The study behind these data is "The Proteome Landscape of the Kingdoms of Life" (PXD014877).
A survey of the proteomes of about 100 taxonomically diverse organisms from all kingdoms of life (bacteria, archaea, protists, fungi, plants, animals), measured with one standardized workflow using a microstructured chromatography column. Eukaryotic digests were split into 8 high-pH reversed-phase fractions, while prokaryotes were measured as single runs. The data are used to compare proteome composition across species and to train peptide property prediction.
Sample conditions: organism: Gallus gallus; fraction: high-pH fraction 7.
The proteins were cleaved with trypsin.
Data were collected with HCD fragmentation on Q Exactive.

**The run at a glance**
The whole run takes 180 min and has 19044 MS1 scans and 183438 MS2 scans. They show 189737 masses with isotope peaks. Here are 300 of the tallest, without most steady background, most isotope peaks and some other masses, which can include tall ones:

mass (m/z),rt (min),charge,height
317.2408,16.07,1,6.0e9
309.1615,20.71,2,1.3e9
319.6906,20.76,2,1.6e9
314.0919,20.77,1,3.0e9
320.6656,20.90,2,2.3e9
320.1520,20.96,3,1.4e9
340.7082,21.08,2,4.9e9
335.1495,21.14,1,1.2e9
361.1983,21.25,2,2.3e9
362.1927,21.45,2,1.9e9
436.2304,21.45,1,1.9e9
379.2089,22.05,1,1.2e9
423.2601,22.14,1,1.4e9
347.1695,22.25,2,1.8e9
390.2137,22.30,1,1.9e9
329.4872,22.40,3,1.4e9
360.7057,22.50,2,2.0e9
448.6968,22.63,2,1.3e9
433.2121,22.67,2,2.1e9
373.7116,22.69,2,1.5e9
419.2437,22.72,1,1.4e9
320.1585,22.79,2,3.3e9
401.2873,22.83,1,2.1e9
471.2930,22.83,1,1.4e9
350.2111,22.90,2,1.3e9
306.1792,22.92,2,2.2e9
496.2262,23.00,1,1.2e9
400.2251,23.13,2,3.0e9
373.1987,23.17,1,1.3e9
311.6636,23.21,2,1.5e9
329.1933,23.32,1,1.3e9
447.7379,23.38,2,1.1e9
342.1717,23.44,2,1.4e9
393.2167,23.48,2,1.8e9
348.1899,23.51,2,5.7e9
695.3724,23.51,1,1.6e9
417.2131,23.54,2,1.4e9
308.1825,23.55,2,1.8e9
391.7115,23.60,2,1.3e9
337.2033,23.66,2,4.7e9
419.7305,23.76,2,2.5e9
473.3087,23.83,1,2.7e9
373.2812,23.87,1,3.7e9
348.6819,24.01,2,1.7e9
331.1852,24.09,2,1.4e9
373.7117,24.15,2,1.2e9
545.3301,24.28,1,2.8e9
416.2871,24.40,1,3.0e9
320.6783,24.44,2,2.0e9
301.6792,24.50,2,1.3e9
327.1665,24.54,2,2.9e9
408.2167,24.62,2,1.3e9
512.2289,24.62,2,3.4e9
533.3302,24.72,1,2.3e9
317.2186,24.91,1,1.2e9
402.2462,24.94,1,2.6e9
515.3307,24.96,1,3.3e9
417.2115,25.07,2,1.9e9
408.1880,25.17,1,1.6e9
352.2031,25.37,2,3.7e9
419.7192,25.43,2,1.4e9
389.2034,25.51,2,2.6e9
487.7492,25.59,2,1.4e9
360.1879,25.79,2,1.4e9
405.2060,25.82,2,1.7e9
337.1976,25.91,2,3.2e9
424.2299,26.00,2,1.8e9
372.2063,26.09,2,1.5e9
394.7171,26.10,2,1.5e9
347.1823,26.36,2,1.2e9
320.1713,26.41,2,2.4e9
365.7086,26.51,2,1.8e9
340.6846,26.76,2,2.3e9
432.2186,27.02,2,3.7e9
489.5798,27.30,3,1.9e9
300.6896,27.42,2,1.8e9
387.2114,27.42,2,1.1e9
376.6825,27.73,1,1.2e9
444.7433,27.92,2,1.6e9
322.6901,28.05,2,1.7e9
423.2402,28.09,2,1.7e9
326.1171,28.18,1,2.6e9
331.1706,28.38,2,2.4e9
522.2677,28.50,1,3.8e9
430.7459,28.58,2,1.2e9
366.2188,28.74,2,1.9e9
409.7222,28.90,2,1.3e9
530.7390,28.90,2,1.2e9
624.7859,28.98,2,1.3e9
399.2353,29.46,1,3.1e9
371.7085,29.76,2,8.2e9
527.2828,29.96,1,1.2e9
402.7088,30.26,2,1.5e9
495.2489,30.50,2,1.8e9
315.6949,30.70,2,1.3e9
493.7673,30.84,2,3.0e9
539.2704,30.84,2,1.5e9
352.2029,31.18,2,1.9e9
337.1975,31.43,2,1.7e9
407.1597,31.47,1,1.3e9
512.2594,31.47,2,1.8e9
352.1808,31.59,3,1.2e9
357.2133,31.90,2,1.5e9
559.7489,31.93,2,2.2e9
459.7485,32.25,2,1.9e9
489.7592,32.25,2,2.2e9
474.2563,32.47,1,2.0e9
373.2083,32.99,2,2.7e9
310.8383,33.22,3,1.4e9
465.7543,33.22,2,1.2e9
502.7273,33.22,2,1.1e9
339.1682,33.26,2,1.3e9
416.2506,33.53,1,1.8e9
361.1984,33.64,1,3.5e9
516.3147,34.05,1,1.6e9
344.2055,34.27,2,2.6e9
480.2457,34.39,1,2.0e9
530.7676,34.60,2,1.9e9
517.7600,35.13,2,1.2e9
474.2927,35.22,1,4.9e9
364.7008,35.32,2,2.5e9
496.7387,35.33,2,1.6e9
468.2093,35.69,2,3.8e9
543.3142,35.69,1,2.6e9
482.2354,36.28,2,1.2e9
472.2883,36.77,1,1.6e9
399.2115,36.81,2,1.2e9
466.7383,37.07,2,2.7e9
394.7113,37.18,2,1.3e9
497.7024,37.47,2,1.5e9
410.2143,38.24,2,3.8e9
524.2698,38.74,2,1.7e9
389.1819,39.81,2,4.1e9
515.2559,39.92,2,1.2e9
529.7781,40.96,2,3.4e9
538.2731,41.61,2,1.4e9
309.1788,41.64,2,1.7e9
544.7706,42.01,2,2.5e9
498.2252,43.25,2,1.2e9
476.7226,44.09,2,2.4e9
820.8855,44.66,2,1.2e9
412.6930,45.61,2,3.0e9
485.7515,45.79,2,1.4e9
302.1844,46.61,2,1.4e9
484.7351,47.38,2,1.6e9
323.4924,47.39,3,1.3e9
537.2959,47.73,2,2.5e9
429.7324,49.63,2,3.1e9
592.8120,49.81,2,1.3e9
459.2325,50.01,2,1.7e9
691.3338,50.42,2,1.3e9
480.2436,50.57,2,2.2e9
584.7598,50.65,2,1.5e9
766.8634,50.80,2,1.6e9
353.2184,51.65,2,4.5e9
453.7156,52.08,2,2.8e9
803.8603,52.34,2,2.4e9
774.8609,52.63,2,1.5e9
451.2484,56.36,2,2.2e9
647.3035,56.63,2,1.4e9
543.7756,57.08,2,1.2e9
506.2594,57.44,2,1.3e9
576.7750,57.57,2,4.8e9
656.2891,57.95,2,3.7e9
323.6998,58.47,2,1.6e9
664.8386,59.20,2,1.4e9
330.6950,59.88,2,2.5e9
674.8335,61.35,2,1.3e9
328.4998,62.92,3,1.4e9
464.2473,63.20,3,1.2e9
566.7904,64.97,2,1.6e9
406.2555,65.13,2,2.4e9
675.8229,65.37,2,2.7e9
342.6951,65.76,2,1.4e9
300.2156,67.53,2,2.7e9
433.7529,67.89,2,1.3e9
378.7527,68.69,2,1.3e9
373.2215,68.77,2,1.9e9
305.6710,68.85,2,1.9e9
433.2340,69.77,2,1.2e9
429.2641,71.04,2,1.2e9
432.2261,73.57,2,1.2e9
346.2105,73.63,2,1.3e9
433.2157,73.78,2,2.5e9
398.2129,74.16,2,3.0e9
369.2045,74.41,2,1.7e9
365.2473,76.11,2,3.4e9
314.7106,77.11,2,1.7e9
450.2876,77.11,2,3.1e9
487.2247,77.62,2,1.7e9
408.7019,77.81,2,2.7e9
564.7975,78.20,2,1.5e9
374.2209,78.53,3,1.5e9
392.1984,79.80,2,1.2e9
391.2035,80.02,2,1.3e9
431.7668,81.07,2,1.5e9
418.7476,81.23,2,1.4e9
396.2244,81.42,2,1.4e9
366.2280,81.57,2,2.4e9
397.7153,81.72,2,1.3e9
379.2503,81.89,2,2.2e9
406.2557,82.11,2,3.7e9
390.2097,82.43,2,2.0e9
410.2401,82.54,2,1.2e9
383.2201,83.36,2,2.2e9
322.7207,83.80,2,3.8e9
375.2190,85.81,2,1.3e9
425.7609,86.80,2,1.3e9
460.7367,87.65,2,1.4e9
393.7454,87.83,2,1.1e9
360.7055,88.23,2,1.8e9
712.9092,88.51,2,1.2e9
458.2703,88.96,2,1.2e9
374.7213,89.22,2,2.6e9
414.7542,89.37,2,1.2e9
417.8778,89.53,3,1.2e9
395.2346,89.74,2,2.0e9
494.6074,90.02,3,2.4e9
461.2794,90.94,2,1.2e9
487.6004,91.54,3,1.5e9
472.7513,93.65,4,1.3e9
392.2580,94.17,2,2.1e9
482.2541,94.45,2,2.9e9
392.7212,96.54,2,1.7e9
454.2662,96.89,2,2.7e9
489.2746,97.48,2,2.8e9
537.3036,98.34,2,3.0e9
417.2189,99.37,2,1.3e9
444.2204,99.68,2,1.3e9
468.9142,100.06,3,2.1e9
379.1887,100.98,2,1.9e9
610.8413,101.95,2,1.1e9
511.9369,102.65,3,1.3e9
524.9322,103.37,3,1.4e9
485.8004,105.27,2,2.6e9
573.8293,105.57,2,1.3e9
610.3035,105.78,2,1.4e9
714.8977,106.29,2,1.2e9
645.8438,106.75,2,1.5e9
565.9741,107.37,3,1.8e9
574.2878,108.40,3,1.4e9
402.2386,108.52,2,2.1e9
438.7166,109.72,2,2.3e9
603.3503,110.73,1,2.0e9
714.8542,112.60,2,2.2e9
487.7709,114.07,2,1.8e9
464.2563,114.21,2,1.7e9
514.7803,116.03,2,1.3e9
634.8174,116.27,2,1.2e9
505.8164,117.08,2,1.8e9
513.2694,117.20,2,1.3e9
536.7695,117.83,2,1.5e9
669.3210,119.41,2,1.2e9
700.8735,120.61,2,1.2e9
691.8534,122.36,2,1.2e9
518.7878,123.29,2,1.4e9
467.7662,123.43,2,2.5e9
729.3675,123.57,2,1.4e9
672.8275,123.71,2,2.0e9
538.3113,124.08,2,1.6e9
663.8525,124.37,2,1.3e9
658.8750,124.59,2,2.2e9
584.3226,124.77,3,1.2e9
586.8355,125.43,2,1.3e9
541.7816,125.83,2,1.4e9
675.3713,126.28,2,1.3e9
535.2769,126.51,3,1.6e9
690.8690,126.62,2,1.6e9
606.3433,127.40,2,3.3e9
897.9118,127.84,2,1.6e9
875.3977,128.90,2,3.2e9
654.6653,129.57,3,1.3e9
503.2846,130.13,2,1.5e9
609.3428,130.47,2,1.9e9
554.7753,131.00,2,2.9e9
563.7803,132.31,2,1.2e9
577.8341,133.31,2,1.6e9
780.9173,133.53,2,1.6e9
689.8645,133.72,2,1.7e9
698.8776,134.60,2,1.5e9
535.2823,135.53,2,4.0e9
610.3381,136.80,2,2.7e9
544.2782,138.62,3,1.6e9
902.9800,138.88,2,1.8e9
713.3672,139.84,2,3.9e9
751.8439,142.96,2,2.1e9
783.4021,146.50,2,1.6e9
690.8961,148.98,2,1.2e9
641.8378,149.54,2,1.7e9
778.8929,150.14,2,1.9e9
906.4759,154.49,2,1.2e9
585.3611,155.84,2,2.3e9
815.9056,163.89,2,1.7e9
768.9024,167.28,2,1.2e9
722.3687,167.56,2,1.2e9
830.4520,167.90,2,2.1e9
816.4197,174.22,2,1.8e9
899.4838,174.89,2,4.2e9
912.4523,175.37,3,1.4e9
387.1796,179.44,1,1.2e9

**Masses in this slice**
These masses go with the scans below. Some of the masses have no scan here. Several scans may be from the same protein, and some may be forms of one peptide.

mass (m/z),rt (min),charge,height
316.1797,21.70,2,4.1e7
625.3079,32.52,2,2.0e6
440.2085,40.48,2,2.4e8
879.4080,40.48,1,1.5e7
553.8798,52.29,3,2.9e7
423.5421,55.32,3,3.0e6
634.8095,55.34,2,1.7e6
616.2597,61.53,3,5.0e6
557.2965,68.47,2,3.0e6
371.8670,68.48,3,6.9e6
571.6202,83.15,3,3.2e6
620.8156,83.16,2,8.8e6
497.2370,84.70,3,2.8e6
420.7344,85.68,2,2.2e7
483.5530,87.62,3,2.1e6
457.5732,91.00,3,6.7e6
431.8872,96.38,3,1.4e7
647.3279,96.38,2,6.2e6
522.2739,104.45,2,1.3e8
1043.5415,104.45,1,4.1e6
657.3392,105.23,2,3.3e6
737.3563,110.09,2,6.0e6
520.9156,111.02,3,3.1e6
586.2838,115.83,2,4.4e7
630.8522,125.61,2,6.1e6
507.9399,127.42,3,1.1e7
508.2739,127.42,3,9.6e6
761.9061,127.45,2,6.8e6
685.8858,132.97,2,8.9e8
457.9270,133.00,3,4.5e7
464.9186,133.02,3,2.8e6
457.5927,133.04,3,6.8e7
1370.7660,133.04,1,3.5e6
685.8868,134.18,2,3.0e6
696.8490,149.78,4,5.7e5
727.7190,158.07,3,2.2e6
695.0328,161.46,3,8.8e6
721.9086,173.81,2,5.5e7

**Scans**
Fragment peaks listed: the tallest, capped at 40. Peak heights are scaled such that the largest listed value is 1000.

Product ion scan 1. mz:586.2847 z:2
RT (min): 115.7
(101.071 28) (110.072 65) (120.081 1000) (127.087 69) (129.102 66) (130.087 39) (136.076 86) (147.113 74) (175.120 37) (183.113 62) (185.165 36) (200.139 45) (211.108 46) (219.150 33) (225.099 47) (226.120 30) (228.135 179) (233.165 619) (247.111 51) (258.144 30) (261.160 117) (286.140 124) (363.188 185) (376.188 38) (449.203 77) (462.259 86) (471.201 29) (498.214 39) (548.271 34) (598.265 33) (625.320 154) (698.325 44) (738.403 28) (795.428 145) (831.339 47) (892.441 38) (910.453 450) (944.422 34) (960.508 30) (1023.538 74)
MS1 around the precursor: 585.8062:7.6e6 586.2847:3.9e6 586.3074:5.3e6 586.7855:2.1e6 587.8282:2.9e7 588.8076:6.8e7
Candidate sequences:
1. LNLSC[+57.0215]IHSPM (likely, 75%)
2. something unlisted (long shot, 25%)
Annotation: 247.111 (y2); 471.201 (y4); 831.339 (y7); 944.422 (y8); 228.135 (b2); 211.108 (b2-NH3); 200.139 (a2); 110.072 (H immonium)

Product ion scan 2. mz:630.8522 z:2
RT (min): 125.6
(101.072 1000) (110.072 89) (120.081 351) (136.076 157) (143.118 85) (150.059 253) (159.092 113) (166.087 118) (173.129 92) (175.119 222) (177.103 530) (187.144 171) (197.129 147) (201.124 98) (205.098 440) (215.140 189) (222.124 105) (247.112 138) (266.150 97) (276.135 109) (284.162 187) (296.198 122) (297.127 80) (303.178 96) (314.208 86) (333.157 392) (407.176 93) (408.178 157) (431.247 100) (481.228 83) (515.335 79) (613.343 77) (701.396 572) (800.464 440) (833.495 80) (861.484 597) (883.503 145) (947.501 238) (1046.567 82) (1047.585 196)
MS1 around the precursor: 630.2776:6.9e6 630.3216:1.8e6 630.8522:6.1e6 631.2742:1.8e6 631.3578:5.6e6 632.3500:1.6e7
Candidate sequences:
1. LTVM[+15.9949]VGELVGAR (near certain, 99%)
Annotation: 175.119 (y1); 303.178 (y3); 515.335 (y5); 701.396 (y7); 800.464 (y8); 947.501 (y9); 1046.567 (y10); 215.140 (b2); 314.208 (b3); 883.503 (y9-CH4SO); 197.129 (b2-H2O); 296.198 (b3-H2O); 187.144 (a2)

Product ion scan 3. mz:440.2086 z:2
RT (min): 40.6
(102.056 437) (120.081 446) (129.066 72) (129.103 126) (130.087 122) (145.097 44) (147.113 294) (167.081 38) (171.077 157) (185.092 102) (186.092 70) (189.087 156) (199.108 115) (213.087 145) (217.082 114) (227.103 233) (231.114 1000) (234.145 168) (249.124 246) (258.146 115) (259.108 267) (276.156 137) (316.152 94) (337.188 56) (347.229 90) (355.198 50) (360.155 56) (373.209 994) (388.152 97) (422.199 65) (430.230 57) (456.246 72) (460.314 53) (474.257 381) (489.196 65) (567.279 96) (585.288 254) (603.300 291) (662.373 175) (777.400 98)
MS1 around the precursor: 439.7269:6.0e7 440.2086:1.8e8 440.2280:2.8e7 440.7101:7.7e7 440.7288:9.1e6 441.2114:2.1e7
Candidate sequences:
1. EFETPEK (near certain, 99%)
Annotation: 147.113 (y1); 276.156 (y2); 373.209 (y3); 474.257 (y4); 603.300 (y5); 129.103 (y1-H2O); 130.087 (y1-NH3); 258.146 (y2-H2O); 355.198 (y3-H2O); 456.246 (y4-H2O); 585.288 (y5-H2O); 259.108 (b2-H2O); 388.152 (b3-H2O); 489.196 (b4-H2O); 102.056 (a1); 249.124 (a2); 199.108 (TP internal); 227.103 (PE internal); 120.081 (F immonium)
Probably co-isolated: TDSDIISK (2+, m/z 439.73): 217.082 (b2); 234.145 (y2); 347.229 (y3); 460.314 (y4); 662.373 (y6); 777.400 (y7)

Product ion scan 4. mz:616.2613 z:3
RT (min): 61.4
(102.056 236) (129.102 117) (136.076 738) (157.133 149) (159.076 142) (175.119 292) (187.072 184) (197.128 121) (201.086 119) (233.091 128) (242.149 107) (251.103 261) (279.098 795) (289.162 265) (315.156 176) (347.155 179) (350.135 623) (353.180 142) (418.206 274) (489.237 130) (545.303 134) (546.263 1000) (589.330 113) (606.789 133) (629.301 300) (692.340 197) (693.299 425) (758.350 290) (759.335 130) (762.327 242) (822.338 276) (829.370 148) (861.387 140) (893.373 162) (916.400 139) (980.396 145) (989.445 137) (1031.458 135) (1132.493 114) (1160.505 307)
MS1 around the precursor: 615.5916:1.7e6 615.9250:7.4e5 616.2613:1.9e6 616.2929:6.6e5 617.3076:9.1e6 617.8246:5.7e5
Candidate sequences:
1. YDALGEDTSAEM[+15.9949]GAENR isolated at M+2 (near certain, 99%)
Annotation: 175.119 (y1); 289.162 (y2); 418.206 (y3); 489.237 (y4); 546.263 (y5); 693.299 (y6); 347.155 (y6 2+); 822.338 (y7); 893.373 (y8); 279.098 (b2); 350.135 (b3); 629.301 (y6-CH4SO); 315.156 (y6-CH4SO 2+); 1132.493 (y11-CH4SO); 251.103 (a2); 159.076 (SA internal); 187.072 (DA internal); 201.086 (AE internal); 242.149 (ALG internal); 102.056 (E immonium); 136.076 (Y immonium)

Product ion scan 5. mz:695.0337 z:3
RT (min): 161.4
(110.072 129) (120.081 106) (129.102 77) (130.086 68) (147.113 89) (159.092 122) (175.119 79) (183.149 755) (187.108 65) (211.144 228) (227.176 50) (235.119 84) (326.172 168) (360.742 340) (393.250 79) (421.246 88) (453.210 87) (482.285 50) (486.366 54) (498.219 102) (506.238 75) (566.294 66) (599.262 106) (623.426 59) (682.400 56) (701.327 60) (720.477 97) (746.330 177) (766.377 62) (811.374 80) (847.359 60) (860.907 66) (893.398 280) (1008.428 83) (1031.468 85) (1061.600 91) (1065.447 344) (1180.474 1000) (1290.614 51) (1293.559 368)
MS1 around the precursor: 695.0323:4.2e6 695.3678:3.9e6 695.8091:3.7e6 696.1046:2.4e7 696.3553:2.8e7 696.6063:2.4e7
Candidate sequences:
1. EPVLLLQDSSGDFSLAHVR (very likely, 90%)
Annotation: 175.119 (y1); 482.285 (y4); 682.400 (y6); 1290.614 (y12); 766.377 (y14 2+); 326.172 (b3); 701.327 (y13-NH3 2+); 421.246 (b4-H2O); 110.072 (H immonium); 120.081 (F immonium)

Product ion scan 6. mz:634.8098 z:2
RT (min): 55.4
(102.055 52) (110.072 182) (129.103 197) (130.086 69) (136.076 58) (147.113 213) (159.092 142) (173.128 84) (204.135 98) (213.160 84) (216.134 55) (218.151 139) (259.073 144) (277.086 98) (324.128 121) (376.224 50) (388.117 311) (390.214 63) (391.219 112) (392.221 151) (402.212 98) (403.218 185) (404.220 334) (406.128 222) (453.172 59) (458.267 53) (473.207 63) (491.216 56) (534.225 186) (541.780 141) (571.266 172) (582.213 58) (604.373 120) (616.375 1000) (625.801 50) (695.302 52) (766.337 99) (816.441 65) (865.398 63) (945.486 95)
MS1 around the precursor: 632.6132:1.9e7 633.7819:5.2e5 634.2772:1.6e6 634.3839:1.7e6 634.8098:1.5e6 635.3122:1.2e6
Candidate sequences:
1. DAHEQ[+0.9840]LAVADAK (near certain, 99%)
Annotation: 147.113 (y1); 218.151 (y2); 404.220 (y4); 816.441 (y8); 945.486 (y9); 541.780 (y10 2+); 324.128 (b3); 453.172 (b4); 582.213 (b5); 695.302 (b6); 766.337 (b7); 865.398 (b8); 129.103 (y1-H2O); 130.086 (y1-NH3); 625.801 (precursor-H2O 2+); 102.055 (E immonium); 110.072 (H immonium)

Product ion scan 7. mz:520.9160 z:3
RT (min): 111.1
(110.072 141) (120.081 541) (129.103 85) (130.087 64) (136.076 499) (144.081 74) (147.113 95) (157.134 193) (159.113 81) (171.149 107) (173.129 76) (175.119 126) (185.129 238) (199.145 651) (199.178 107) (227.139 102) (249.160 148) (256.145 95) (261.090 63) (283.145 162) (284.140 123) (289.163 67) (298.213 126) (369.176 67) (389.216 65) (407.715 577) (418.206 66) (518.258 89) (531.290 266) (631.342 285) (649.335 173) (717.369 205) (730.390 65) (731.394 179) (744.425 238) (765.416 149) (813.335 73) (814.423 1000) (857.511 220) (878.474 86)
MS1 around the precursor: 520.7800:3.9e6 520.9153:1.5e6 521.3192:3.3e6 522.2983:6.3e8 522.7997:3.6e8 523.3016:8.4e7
Candidate sequences:
1. SC[+57.0215]IHSPMVTELMR (likely, 65%)
2. something unlisted (long shot, 35%)
Annotation: 175.119 (y1); 649.335 (y5); 813.335 (b7); 730.390 (y6-H2O); 110.072 (H immonium)

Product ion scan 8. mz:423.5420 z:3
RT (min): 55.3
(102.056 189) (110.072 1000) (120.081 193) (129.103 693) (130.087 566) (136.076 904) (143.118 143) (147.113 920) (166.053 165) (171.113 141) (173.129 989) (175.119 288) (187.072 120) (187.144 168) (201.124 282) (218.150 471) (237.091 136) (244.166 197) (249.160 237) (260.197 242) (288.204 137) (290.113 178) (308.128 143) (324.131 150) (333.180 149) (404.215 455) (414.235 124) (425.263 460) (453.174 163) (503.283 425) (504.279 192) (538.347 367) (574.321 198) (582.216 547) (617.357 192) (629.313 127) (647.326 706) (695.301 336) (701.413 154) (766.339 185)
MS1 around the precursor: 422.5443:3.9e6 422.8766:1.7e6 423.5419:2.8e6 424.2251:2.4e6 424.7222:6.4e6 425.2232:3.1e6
The same neutral mass as scan 6, at another charge and at about the same time. The peaks in common include that scan's b3, b4, b5, b6, b7, y1, y2 and y4.
Candidate sequences:
1. DAHEQ[+0.9840]LAVADAK (near certain, 99%)
Annotation: 147.113 (y1); 218.150 (y2); 333.180 (y3); 404.215 (y4); 503.283 (y5); 574.321 (y6); 187.072 (b2); 324.131 (b3); 453.174 (b4); 582.216 (b5); 695.301 (b6); 766.339 (b7); 129.103 (y1-H2O); 130.087 (y1-NH3); 201.124 (y2-NH3); 143.118 (AV-CO internal); 171.113 (AV internal); 102.056 (E immonium); 110.072 (H immonium)

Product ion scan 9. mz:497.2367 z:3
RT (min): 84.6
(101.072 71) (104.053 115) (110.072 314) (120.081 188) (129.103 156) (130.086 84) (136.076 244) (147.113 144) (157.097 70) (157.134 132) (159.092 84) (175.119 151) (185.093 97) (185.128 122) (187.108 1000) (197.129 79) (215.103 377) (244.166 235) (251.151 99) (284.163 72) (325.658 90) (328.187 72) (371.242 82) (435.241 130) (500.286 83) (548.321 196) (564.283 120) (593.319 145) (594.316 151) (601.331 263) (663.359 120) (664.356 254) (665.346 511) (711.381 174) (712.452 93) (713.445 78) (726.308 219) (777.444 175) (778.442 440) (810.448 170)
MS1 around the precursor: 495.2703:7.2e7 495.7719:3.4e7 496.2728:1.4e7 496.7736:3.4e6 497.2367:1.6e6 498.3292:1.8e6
Candidate sequences:
1. C[+57.0215]IHSPMVTELM[+15.9949]R (likely, 65%)
2. something unlisted (long shot, 35%)
Annotation: 175.119 (y1); 435.241 (y3); 564.283 (y4); 665.346 (y11 2+); 726.308 (b6); 371.242 (y3-CH4SO); 500.286 (y4-CH4SO); 601.331 (y5-CH4SO); 104.053 (M immonium); 110.072 (H immonium)

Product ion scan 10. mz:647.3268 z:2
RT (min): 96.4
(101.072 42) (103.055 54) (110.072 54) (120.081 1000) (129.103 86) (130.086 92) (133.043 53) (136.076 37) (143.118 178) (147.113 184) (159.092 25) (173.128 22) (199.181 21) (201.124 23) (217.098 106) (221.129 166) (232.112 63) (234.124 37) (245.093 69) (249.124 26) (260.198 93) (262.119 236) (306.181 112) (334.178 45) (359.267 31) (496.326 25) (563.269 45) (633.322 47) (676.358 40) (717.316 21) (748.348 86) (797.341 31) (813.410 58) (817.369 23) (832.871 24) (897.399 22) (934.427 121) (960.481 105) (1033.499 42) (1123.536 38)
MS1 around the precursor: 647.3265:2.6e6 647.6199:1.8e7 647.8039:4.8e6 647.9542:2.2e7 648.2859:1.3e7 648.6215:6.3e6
Candidate sequences:
1. GLYFHIGETEK (near certain, 99%)
Annotation: 147.113 (y1); 563.269 (y5); 676.358 (y6); 813.410 (y7); 960.481 (y8); 1123.536 (y9); 334.178 (b3); 129.103 (y1-H2O); 130.086 (y1-NH3); 143.118 (a2); 306.181 (a3); 110.072 (H immonium); 120.081 (F immonium); 136.076 (Y immonium)

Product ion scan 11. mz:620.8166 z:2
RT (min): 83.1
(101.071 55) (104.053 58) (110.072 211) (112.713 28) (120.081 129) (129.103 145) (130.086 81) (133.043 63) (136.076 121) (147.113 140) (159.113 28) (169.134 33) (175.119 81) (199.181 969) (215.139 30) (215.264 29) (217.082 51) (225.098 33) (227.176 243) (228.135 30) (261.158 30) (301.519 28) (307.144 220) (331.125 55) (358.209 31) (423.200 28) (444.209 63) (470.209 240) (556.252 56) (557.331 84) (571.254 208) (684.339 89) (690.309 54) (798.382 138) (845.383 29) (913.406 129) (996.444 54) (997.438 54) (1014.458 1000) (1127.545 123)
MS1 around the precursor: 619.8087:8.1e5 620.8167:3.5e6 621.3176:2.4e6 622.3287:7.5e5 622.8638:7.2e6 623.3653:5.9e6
Candidate sequences:
1. IITDNLTYC[+57.0215]K (near certain, 99%)
Annotation: 147.113 (y1); 307.144 (y2); 470.209 (y3); 571.254 (y4); 684.339 (y5); 798.382 (y6); 913.406 (y7); 1014.458 (y8); 1127.545 (y9); 227.176 (b2); 129.103 (y1-H2O); 130.086 (y1-NH3); 996.444 (y8-H2O); 997.438 (y8-NH3); 199.181 (a2); 215.139 (IT internal); 217.082 (TD internal); 228.135 (NL internal); 331.125 (TDN internal); 444.209 (ITDN internal); 133.043 (C(cam) immonium); 136.076 (Y immonium)

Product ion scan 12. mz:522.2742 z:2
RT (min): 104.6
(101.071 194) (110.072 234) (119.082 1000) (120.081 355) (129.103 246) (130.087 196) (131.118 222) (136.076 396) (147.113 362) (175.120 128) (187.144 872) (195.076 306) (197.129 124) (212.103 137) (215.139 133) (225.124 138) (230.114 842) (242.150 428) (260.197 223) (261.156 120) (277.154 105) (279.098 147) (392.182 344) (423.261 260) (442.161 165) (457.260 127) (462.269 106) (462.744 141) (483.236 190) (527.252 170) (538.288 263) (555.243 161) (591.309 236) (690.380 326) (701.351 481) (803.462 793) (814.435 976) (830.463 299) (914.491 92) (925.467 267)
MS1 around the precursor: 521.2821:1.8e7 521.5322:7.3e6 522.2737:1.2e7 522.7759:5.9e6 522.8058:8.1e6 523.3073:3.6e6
Candidate sequences:
1. TQLYDYLK (near certain, 99%)
Annotation: 147.113 (y1); 260.197 (y2); 423.261 (y3); 538.288 (y4); 701.351 (y5); 814.435 (y6); 230.114 (b2); 129.103 (y1-H2O); 130.087 (y1-NH3); 925.467 (y7-NH3); 462.744 (y7-H2O 2+); 212.103 (b2-H2O); 392.182 (LYD internal); 442.161 (YDY internal); 555.243 (LYDY internal); 101.071 (Q immonium); 136.076 (Y immonium)

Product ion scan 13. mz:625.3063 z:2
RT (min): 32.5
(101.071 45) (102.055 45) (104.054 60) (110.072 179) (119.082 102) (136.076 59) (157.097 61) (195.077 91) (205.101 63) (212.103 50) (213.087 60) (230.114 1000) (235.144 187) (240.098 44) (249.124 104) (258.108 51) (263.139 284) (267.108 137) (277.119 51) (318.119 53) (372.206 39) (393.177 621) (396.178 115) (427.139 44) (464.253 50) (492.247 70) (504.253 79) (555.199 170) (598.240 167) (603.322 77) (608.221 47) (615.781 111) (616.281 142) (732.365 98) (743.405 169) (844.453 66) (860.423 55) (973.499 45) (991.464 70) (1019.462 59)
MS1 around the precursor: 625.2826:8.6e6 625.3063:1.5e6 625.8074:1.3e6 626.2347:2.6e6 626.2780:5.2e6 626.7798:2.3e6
Candidate sequences:
1. EFETPEK[+57.0215]ANK (long shot, 30%)
2. something unlisted (likely, 70%)
Annotation: 743.405 (y6); 372.206 (y6 2+); 844.453 (y7); 973.499 (y8); 277.119 (b2); 102.055 (a1); 249.124 (a2)

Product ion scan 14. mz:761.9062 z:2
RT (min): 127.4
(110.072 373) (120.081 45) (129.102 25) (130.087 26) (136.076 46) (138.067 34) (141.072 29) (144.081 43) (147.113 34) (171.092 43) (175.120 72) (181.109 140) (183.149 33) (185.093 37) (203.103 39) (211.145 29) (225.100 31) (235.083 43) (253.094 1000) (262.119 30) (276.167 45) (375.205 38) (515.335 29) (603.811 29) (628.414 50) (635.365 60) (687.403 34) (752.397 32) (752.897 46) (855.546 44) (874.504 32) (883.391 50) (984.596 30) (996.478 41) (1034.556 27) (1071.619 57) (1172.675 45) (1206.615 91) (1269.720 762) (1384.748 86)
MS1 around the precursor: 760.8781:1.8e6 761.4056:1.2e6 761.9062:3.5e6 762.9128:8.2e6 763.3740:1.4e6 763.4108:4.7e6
Candidate sequences:
1. HDPTSENILQLVR isolated at M+1 (near certain, 99%)
Annotation: 175.120 (y1); 515.335 (y4); 628.414 (y5); 855.546 (y7); 984.596 (y8); 1071.619 (y9); 1172.675 (y10); 1269.720 (y11); 635.365 (y11 2+); 1384.748 (y12); 253.094 (b2); 235.083 (b2-H2O); 225.100 (a2); 752.397 (precursor-H2O 2+); 752.897 (precursor-NH3 2+); 110.072 (H immonium)

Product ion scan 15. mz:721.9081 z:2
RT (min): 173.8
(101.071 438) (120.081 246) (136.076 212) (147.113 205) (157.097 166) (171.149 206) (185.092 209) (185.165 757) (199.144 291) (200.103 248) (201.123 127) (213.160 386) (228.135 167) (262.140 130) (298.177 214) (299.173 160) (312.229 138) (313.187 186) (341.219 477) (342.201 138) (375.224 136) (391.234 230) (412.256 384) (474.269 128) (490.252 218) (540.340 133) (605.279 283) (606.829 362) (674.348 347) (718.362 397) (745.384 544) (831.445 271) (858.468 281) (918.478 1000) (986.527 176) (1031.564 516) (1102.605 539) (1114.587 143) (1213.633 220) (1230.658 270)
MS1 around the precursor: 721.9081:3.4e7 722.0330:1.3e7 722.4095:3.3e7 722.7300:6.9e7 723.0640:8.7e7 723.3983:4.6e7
Candidate sequences:
1. IVQAISLLDDLDK (near certain, 99%)
Annotation: 147.113 (y1); 262.140 (y2); 375.224 (y3); 490.252 (y4); 605.279 (y5); 718.362 (y6); 831.445 (y7); 918.478 (y8); 1031.564 (y9); 1102.605 (y10); 1230.658 (y11); 213.160 (b2); 341.219 (b3); 412.256 (b4); 1213.633 (y11-NH3); 606.829 (y11-H2O 2+); 185.165 (a2); 200.103 (QA internal); 201.123 (IS internal); 228.135 (VQ internal); 299.173 (VQA internal); 313.187 (QAI internal); 342.201 (LLD internal); 101.071 (Q immonium)

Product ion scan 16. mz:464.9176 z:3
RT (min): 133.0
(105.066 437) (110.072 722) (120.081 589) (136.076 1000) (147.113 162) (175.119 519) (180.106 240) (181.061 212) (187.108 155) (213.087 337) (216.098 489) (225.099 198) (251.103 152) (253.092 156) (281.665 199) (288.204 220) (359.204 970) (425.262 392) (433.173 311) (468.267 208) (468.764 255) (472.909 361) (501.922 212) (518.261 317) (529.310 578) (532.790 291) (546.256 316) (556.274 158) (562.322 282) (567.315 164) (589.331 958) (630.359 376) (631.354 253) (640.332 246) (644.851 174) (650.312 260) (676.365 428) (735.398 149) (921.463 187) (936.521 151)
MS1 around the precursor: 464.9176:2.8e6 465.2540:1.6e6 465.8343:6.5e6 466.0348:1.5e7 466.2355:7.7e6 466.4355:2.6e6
Candidate sequences:
1. SQIEGLITGLPSR plus a sodium ion in place of a proton (+21.982 Da), site not determined (very likely, 90%)
Annotation: 175.119 (y1); 359.204 (y3); 180.106 (y3 2+); 529.310 (y5); 630.359 (y6); 532.790 (y10 2+); 589.331 (y11 2+); 216.098 (b2); 650.312 (b6); 921.463 (b9); 644.851 (y12-NH3 2+)

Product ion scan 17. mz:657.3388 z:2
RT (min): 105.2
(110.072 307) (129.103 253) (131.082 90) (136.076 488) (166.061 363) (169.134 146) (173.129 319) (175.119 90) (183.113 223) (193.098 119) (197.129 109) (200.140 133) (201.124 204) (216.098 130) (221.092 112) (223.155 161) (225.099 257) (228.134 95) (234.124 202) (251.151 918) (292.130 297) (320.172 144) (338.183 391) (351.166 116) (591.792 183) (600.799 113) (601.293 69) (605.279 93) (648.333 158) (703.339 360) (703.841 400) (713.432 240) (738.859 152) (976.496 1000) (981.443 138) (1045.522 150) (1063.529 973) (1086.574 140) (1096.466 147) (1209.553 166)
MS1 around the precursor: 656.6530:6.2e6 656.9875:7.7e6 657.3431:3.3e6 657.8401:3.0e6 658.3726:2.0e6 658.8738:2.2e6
Candidate sequences:
1. IHSPMVTELMR (very likely, 85%)
2. something unlisted (long shot, 15%)
Annotation: 175.119 (y1); 976.496 (y8); 1063.529 (y9); 600.799 (y10 2+); 251.151 (b2); 338.183 (b3); 1045.522 (y9-H2O); 591.792 (y10-H2O 2+); 320.172 (b3-H2O); 223.155 (a2); 648.333 (precursor-H2O 2+); 173.129 (VT-CO internal); 183.113 (VT-H2O internal); 201.124 (VT internal); 225.099 (HS internal); 110.072 (H immonium)

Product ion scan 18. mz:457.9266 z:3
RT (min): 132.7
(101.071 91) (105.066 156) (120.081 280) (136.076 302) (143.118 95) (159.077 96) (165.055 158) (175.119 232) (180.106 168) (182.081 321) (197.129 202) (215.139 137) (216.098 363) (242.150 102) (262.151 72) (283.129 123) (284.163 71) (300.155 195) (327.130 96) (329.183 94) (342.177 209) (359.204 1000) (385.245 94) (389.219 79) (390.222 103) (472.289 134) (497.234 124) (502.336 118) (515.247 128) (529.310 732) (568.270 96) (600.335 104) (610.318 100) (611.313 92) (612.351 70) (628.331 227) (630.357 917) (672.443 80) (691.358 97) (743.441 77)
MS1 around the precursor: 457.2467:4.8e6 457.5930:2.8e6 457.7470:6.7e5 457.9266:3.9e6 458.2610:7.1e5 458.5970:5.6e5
Candidate sequences:
1. SQIEGLITGLPSR isolated at M+1 (near certain, 99%)
Annotation: 175.119 (y1); 262.151 (y2); 359.204 (y3); 180.106 (y3 2+); 472.289 (y4); 529.310 (y5); 630.357 (y6); 743.441 (y7); 216.098 (b2); 329.183 (b3); 515.247 (b5); 628.331 (b6); 342.177 (y3-NH3); 612.351 (y6-H2O); 497.234 (b5-H2O); 610.318 (b6-H2O); 600.335 (a6); 159.077 (TG internal); 197.129 (IT-H2O internal); 215.139 (IT internal); 242.150 (QI internal); 300.155 (IEG internal); 385.245 (GLIT internal); 101.071 (Q immonium)

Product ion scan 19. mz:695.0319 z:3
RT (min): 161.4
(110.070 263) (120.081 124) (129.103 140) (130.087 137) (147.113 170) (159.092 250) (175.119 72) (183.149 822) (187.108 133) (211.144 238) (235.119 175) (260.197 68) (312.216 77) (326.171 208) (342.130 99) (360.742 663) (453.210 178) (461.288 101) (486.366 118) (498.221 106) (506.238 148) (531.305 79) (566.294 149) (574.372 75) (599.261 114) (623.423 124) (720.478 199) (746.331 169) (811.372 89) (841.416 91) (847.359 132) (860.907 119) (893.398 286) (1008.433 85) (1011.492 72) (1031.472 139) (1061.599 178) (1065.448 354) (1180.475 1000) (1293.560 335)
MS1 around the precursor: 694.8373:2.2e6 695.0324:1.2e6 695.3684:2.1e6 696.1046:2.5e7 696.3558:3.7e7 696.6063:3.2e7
Candidate sequences:
1. FSFPSVTTSTNDDVVILLK (toss-up, 55%)
2. something unlisted (toss-up, 45%)
Annotation: 147.113 (y1); 260.197 (y2); 486.366 (y4); 129.103 (y1-H2O); 130.087 (y1-NH3); 120.081 (F immonium)

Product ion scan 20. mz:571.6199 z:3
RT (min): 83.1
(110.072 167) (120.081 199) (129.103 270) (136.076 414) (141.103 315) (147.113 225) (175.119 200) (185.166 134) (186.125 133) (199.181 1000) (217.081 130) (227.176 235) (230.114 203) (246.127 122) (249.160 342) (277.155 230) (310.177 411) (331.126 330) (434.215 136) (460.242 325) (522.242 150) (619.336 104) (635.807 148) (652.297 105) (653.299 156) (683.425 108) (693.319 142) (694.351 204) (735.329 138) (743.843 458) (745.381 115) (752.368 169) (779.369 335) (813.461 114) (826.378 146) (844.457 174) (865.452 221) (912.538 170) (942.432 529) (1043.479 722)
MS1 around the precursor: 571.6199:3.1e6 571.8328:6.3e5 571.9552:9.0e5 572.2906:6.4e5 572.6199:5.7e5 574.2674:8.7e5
Against scan 11, this peptide measures about 472.22 Da heavier. Recurring here: that scan's b2. Shifted by that mass: that scan's y1 to 619.336 (y4 here), y2 to 779.369 (y5 here), y3 to 942.432 (y6 here), y4 to 1043.479 (y7 here).
Candidate sequences:
1. IITDNLTYC[+57.0215]K[+57.0215]C[+57.0215]VR (likely, 75%)
2. something unlisted (long shot, 25%)
Annotation: 175.119 (y1); 434.215 (y3); 619.336 (y4); 779.369 (y5); 942.432 (y6); 1043.479 (y7); 522.242 (y7 2+); 635.807 (y9 2+); 693.319 (y10 2+); 743.843 (y11 2+); 227.176 (b2); 735.329 (y11-NH3 2+); 199.181 (a2); 217.081 (TD internal); 331.126 (TDN internal); 136.076 (Y immonium)

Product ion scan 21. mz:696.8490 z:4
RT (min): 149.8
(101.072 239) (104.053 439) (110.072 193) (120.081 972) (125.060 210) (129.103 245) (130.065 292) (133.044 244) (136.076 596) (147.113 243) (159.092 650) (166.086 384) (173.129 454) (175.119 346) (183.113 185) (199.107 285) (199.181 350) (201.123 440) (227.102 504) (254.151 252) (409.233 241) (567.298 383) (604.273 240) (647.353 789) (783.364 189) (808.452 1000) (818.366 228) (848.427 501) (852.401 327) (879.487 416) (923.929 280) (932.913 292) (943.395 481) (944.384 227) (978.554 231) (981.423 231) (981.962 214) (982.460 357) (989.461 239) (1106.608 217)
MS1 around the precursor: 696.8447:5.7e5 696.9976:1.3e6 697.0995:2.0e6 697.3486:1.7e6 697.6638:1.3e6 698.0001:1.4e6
Candidate sequences:
1. VTATHGDTC[+57.0215]PEPEGLLQVALQGTPHR (very likely, 90%)
Annotation: 175.119 (y1); 409.233 (y3); 808.452 (y7); 879.487 (y8); 978.554 (y9); 1106.608 (y10); 201.123 (b2); 567.298 (b6); 783.364 (b8); 943.395 (b9); 183.113 (b2-H2O); 254.151 (b3-H2O); 173.129 (a2); 101.072 (Q immonium); 110.072 (H immonium); 133.044 (C(cam) immonium)

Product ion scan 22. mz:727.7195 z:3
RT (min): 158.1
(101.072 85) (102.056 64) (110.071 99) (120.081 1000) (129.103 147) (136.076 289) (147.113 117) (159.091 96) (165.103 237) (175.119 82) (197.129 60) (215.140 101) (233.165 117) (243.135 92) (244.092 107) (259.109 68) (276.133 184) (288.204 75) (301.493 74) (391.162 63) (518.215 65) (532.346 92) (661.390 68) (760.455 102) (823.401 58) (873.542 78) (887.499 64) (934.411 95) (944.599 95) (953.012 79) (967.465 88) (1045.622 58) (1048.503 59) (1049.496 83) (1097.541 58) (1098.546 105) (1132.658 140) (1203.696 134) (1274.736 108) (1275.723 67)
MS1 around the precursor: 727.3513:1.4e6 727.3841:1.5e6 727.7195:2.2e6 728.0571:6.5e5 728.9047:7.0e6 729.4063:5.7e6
Candidate sequences:
1. FQDTTEALAASTALVEGKLSK isolated at M+1 (near certain, 99%)
Annotation: 147.113 (y1); 532.346 (y5); 661.390 (y6); 760.455 (y7); 873.542 (y8); 1045.622 (y10); 1132.658 (y11); 1203.696 (y12); 1274.736 (y13); 953.012 (y19 2+); 276.133 (b2); 391.162 (b3); 1048.503 (b10); 129.103 (y1-H2O); 259.109 (b2-NH3); 244.092 (QD internal); 101.072 (Q immonium); 102.056 (E immonium); 120.081 (F immonium)

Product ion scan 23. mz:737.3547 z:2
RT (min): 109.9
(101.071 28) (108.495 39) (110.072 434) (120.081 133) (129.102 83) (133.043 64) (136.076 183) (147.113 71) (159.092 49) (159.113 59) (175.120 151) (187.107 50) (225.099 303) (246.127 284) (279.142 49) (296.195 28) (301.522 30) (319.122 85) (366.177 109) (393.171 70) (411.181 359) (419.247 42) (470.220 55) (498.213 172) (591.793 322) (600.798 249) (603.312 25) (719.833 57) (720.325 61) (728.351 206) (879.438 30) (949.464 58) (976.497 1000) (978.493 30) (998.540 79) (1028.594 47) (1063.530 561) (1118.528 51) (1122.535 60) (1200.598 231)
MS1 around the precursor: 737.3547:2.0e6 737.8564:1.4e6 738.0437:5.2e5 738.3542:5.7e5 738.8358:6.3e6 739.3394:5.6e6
Compared with scan 17, the neutral mass is about 160.03 Da heavier. The peaks in common include that scan's y1, y8, y9 and y10 2+. Moved by the same mass: scan 17's b2 to 411.181 (b3 here), b3 to 498.213 (b4 here).
Candidate sequences:
1. C[+57.0215]IHSPMVTELMR (near certain, 99%)
Annotation: 175.120 (y1); 419.247 (y3); 879.438 (y7); 976.497 (y8); 1063.530 (y9); 1200.598 (y10); 600.798 (y10 2+); 411.181 (b3); 498.213 (b4); 591.793 (y10-H2O 2+); 393.171 (b3-H2O); 133.043 (a1); 246.127 (a2); 470.220 (a4); 728.351 (precursor-H2O 2+); 225.099 (HS internal); 110.072 (H immonium)

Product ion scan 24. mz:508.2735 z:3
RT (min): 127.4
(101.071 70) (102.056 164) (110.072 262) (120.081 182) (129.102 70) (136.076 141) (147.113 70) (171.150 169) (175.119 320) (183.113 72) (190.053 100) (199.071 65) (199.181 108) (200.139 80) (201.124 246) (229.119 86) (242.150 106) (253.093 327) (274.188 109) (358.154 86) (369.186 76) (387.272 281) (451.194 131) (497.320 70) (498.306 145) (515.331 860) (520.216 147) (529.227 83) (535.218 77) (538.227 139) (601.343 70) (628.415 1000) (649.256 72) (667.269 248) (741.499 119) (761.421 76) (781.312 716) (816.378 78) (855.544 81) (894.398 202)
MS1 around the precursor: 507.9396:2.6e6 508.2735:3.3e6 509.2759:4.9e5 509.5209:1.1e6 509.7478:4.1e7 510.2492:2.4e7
Candidate sequences:
1. HDPTSENILQLVR isolated at M+1 (near certain, 99%)
Annotation: 175.119 (y1); 274.188 (y2); 387.272 (y3); 515.331 (y4); 628.415 (y5); 741.499 (y6); 855.544 (y7); 253.093 (b2); 451.194 (b4); 538.227 (b5); 667.269 (b6); 781.312 (b7); 894.398 (b8); 497.320 (y4-H2O); 498.306 (y4-NH3); 520.216 (b5-H2O); 649.256 (b6-H2O); 242.150 (LQ internal); 529.227 (PTSEN internal); 101.071 (Q immonium); 102.056 (E immonium); 110.072 (H immonium)

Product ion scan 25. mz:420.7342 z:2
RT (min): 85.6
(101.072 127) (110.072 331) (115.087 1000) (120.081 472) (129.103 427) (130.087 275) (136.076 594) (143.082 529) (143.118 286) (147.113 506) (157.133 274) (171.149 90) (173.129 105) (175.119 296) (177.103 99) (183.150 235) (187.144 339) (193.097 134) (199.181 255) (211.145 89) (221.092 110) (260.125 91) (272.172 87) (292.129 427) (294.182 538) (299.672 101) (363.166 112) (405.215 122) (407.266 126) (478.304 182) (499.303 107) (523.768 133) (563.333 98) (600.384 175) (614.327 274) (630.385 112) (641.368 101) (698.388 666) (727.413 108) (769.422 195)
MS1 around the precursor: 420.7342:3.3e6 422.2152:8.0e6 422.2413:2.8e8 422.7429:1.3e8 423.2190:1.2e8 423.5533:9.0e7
Candidate sequences:
1. AAGYAIFK (near certain, 99%)
Annotation: 147.113 (y1); 294.182 (y2); 407.266 (y3); 478.304 (y4); 641.368 (y5); 698.388 (y6); 769.422 (y7); 143.082 (b2); 363.166 (b4); 129.103 (y1-H2O); 130.087 (y1-NH3); 115.087 (a2); 193.097 (GY-CO internal); 221.092 (GY internal); 292.129 (AGY internal); 405.215 (GYAI internal); 120.081 (F immonium); 136.076 (Y immonium)

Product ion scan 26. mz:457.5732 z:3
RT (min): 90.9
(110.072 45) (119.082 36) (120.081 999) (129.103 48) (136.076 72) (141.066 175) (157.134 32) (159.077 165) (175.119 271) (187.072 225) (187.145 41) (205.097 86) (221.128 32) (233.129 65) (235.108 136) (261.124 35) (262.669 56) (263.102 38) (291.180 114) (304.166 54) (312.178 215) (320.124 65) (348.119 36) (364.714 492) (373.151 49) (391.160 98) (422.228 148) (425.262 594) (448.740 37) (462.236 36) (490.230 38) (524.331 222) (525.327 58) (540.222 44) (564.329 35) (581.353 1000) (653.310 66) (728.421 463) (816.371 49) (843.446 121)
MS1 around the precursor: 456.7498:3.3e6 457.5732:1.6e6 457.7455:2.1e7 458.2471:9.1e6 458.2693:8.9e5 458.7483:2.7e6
Candidate sequences: not identified

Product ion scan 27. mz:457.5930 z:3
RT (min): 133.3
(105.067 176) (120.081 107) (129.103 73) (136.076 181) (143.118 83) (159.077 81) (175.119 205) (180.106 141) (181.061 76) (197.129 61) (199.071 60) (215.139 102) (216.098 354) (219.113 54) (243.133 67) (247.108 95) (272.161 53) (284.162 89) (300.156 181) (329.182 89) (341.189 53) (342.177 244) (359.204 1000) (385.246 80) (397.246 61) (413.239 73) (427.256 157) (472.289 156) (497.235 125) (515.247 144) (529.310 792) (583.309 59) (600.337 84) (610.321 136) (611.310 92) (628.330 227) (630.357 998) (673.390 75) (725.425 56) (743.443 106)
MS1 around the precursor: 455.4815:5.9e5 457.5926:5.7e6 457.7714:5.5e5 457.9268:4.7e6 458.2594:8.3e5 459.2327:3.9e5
Against scan 16, this peptide measures about 21.97 Da lighter. The peaks in common include scan 16's b2, y1, y3, y3 2+, y5 and y6. Moved by the same mass: that scan's b6 to 628.330.
Candidate sequences:
1. SQIEGLITGLPSR (near certain, 99%)
Annotation: 175.119 (y1); 359.204 (y3); 180.106 (y3 2+); 472.289 (y4); 529.310 (y5); 630.357 (y6); 743.443 (y7); 216.098 (b2); 329.182 (b3); 515.247 (b5); 628.330 (b6); 342.177 (y3-NH3); 725.425 (y7-H2O); 199.071 (b2-NH3); 497.235 (b5-H2O); 610.321 (b6-H2O); 611.310 (b6-NH3); 600.337 (a6); 159.077 (TG internal); 197.129 (IT-H2O internal); 215.139 (IT internal); 243.133 (IE internal); 272.161 (ITG internal); 300.156 (IEG internal); 385.246 (GLIT internal); 413.239 (IEGL internal)

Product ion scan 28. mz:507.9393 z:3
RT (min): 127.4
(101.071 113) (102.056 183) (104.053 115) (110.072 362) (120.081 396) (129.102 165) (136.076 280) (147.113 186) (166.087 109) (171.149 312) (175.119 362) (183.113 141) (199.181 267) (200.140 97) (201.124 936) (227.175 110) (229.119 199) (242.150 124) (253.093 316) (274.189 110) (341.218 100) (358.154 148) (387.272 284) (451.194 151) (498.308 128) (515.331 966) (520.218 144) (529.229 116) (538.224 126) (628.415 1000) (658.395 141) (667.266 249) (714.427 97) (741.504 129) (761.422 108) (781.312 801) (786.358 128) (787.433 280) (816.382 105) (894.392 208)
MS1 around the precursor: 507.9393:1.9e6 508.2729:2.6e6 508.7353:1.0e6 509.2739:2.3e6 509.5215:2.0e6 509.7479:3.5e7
Candidate sequences:
1. HDPTSENILQLVR (near certain, 99%)
Annotation: 175.119 (y1); 274.189 (y2); 387.272 (y3); 515.331 (y4); 628.415 (y5); 741.504 (y6); 253.093 (b2); 451.194 (b4); 538.224 (b5); 667.266 (b6); 781.312 (b7); 894.392 (b8); 498.308 (y4-NH3); 520.218 (b5-H2O); 199.181 (IL-CO internal); 227.175 (IL internal); 242.150 (LQ internal); 341.218 (NIL internal); 529.229 (PTSEN internal); 101.071 (Q immonium); 102.056 (E immonium); 110.072 (H immonium)

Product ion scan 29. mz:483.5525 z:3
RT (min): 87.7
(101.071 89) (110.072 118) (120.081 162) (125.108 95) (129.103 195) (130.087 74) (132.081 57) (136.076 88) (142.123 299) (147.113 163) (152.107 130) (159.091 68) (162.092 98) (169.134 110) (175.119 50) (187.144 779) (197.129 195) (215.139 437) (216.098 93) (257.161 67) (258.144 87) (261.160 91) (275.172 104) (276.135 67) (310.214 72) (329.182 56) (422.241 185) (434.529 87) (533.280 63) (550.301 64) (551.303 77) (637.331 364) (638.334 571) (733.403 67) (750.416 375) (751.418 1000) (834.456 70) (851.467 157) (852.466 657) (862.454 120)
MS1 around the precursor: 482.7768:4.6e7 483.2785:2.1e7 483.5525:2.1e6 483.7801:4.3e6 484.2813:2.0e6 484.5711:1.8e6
Candidate sequences: not identified

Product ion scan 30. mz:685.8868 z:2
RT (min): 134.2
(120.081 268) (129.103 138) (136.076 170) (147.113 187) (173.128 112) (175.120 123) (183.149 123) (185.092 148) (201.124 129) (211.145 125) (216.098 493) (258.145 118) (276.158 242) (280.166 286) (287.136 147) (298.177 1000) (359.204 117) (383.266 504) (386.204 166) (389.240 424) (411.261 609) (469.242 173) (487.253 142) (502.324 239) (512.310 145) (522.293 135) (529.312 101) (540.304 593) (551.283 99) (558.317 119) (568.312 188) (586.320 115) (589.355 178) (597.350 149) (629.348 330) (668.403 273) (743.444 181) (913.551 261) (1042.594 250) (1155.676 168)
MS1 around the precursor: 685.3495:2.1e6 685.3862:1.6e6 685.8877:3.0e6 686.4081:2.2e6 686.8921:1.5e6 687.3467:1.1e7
Same neutral mass as scan 27, at another charge. The peaks in common include scan 27's b2, y1, y3, y5 and y7.
Candidate sequences:
1. SQIEGLITGLPSR (near certain, 99%)
Annotation: 175.120 (y1); 359.204 (y3); 529.312 (y5); 743.444 (y7); 913.551 (y9); 1042.594 (y10); 1155.676 (y11); 216.098 (b2)

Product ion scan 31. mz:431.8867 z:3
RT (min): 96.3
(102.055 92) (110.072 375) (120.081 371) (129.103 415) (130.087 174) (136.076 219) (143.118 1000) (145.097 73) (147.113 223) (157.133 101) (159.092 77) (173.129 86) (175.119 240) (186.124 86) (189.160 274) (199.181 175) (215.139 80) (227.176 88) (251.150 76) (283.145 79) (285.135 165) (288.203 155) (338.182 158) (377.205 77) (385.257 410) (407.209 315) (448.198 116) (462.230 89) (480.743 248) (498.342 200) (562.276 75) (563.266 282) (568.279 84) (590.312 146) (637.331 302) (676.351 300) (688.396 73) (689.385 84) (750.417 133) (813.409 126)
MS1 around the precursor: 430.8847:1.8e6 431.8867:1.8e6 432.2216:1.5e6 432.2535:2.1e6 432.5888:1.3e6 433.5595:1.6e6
Same neutral mass as scan 10, in a different charge state and at about the same time. Recurring here: that scan's y1, y5, y6 and y7.
Candidate sequences:
1. GLYFHIGETEK (near certain, 99%)
Annotation: 147.113 (y1); 377.205 (y3); 563.266 (y5); 676.351 (y6); 813.409 (y7); 407.209 (y7 2+); 480.743 (y8 2+); 562.276 (y9 2+); 129.103 (y1-H2O); 130.087 (y1-NH3); 143.118 (a2); 251.150 (HI internal); 285.135 (FH internal); 448.198 (YFH internal); 102.055 (E immonium); 110.072 (H immonium); 120.081 (F immonium); 136.076 (Y immonium)

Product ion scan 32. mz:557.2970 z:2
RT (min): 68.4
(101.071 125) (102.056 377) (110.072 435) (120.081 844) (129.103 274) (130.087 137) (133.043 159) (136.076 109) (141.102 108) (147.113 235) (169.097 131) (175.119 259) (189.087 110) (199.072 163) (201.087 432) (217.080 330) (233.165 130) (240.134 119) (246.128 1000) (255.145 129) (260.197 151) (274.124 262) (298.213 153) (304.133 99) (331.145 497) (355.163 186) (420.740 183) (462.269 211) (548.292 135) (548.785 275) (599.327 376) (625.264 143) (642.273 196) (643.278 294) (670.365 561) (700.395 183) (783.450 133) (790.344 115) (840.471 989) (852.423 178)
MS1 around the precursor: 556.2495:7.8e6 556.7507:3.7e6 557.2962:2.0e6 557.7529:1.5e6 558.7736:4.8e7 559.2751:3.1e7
Candidate sequences:
1. C[+57.0215]LGLAHSLSR (near certain, 99%)
Annotation: 175.119 (y1); 462.269 (y4); 599.327 (y5); 670.365 (y6); 783.450 (y7); 840.471 (y8); 420.740 (y8 2+); 274.124 (b2); 331.145 (b3); 133.043 (a1); 246.128 (a2); 548.292 (precursor-H2O 2+); 548.785 (precursor-NH3 2+); 110.072 (H immonium)

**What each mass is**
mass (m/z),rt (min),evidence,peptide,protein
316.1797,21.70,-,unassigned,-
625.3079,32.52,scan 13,EFETPEK[+57.0215]ANK (only a guess),"NOP58, if the peptide is right"
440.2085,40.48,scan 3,EFETPEK,NOP58
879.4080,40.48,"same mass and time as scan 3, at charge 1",EFETPEK,NOP58
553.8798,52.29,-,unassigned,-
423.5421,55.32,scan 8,DAHEQ[+0.9840]LAVADAK,NOP58
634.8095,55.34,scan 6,DAHEQ[+0.9840]LAVADAK,NOP58
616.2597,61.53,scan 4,YDALGEDTSAEM[+15.9949]GAENR isolated at M+2,NOP58
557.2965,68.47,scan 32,C[+57.0215]LGLAHSLSR,NOP58
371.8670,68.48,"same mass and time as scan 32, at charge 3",C[+57.0215]LGLAHSLSR,NOP58
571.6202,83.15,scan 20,IITDNLTYC[+57.0215]K[+57.0215]C[+57.0215]VR (uncertain),"NOP58, if the peptide is right"
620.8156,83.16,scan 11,IITDNLTYC[+57.0215]K,NOP58
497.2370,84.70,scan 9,C[+57.0215]IHSPMVTELM[+15.9949]R (uncertain),"NOP58, if the peptide is right"
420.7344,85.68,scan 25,AAGYAIFK,NOP58
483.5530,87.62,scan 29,unassigned,-
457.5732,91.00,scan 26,unassigned,-
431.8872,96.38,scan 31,GLYFHIGETEK,TMED4
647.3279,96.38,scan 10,GLYFHIGETEK,TMED4
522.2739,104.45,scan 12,TQLYDYLK,NOP58
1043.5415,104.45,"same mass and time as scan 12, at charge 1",TQLYDYLK,NOP58
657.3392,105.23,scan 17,IHSPMVTELMR,NOP58
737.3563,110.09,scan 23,C[+57.0215]IHSPMVTELMR,NOP58
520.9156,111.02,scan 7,SC[+57.0215]IHSPMVTELMR (uncertain),"NOP58, if the peptide is right"
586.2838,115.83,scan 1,LNLSC[+57.0215]IHSPM (uncertain),"NOP58, if the peptide is right"
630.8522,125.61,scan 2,LTVM[+15.9949]VGELVGAR,NOP58
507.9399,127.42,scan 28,HDPTSENILQLVR,PRKD1
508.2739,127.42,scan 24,HDPTSENILQLVR isolated at M+1,PRKD1
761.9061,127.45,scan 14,HDPTSENILQLVR isolated at M+1,PRKD1
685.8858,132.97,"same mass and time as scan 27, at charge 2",SQIEGLITGLPSR,NOP58
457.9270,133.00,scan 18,SQIEGLITGLPSR isolated at M+1,NOP58
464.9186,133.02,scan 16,SQIEGLITGLPSR with a sodium ion in place of a proton (+21.982 Da); the site is not settled,NOP58
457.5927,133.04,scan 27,SQIEGLITGLPSR,NOP58
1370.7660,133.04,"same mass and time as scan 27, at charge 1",SQIEGLITGLPSR,NOP58
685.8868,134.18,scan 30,SQIEGLITGLPSR,NOP58
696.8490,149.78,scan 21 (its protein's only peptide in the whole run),VTATHGDTC[+57.0215]PEPEGLLQVALQGTPHR,PHGDH (rests on one peptide)
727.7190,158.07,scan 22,FQDTTEALAASTALVEGKLSK isolated at M+1,NOP58
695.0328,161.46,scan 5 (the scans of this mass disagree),EPVLLLQDSSGDFSLAHVR,PRKD1
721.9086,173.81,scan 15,IVQAISLLDDLDK,NOP58

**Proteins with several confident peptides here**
- Scans 2, 3, 4, 6, 8, 11, 12, 15, 16, 17, 18, 22, 23, 25, 27, 30 and 32: 13 peptides of Nucleolar protein 58 (NOP58, E1BUS2). These scans cover residues 8-15, 31-37, 50-70, 83-94, 107-118, 122-134, 140-149, 163-175, 198-207, 270-277, 287-298 and 373-389 of its 527 residues. Scans 1, 7, 9, 13 and 20 may belong here too.
- Scans 5, 14, 24 and 28: 2 peptides of Serine/threonine-protein kinase (PRKD1, A0A8V0XU96). These scans cover residues 39-57 and 85-97 of its 859 residues.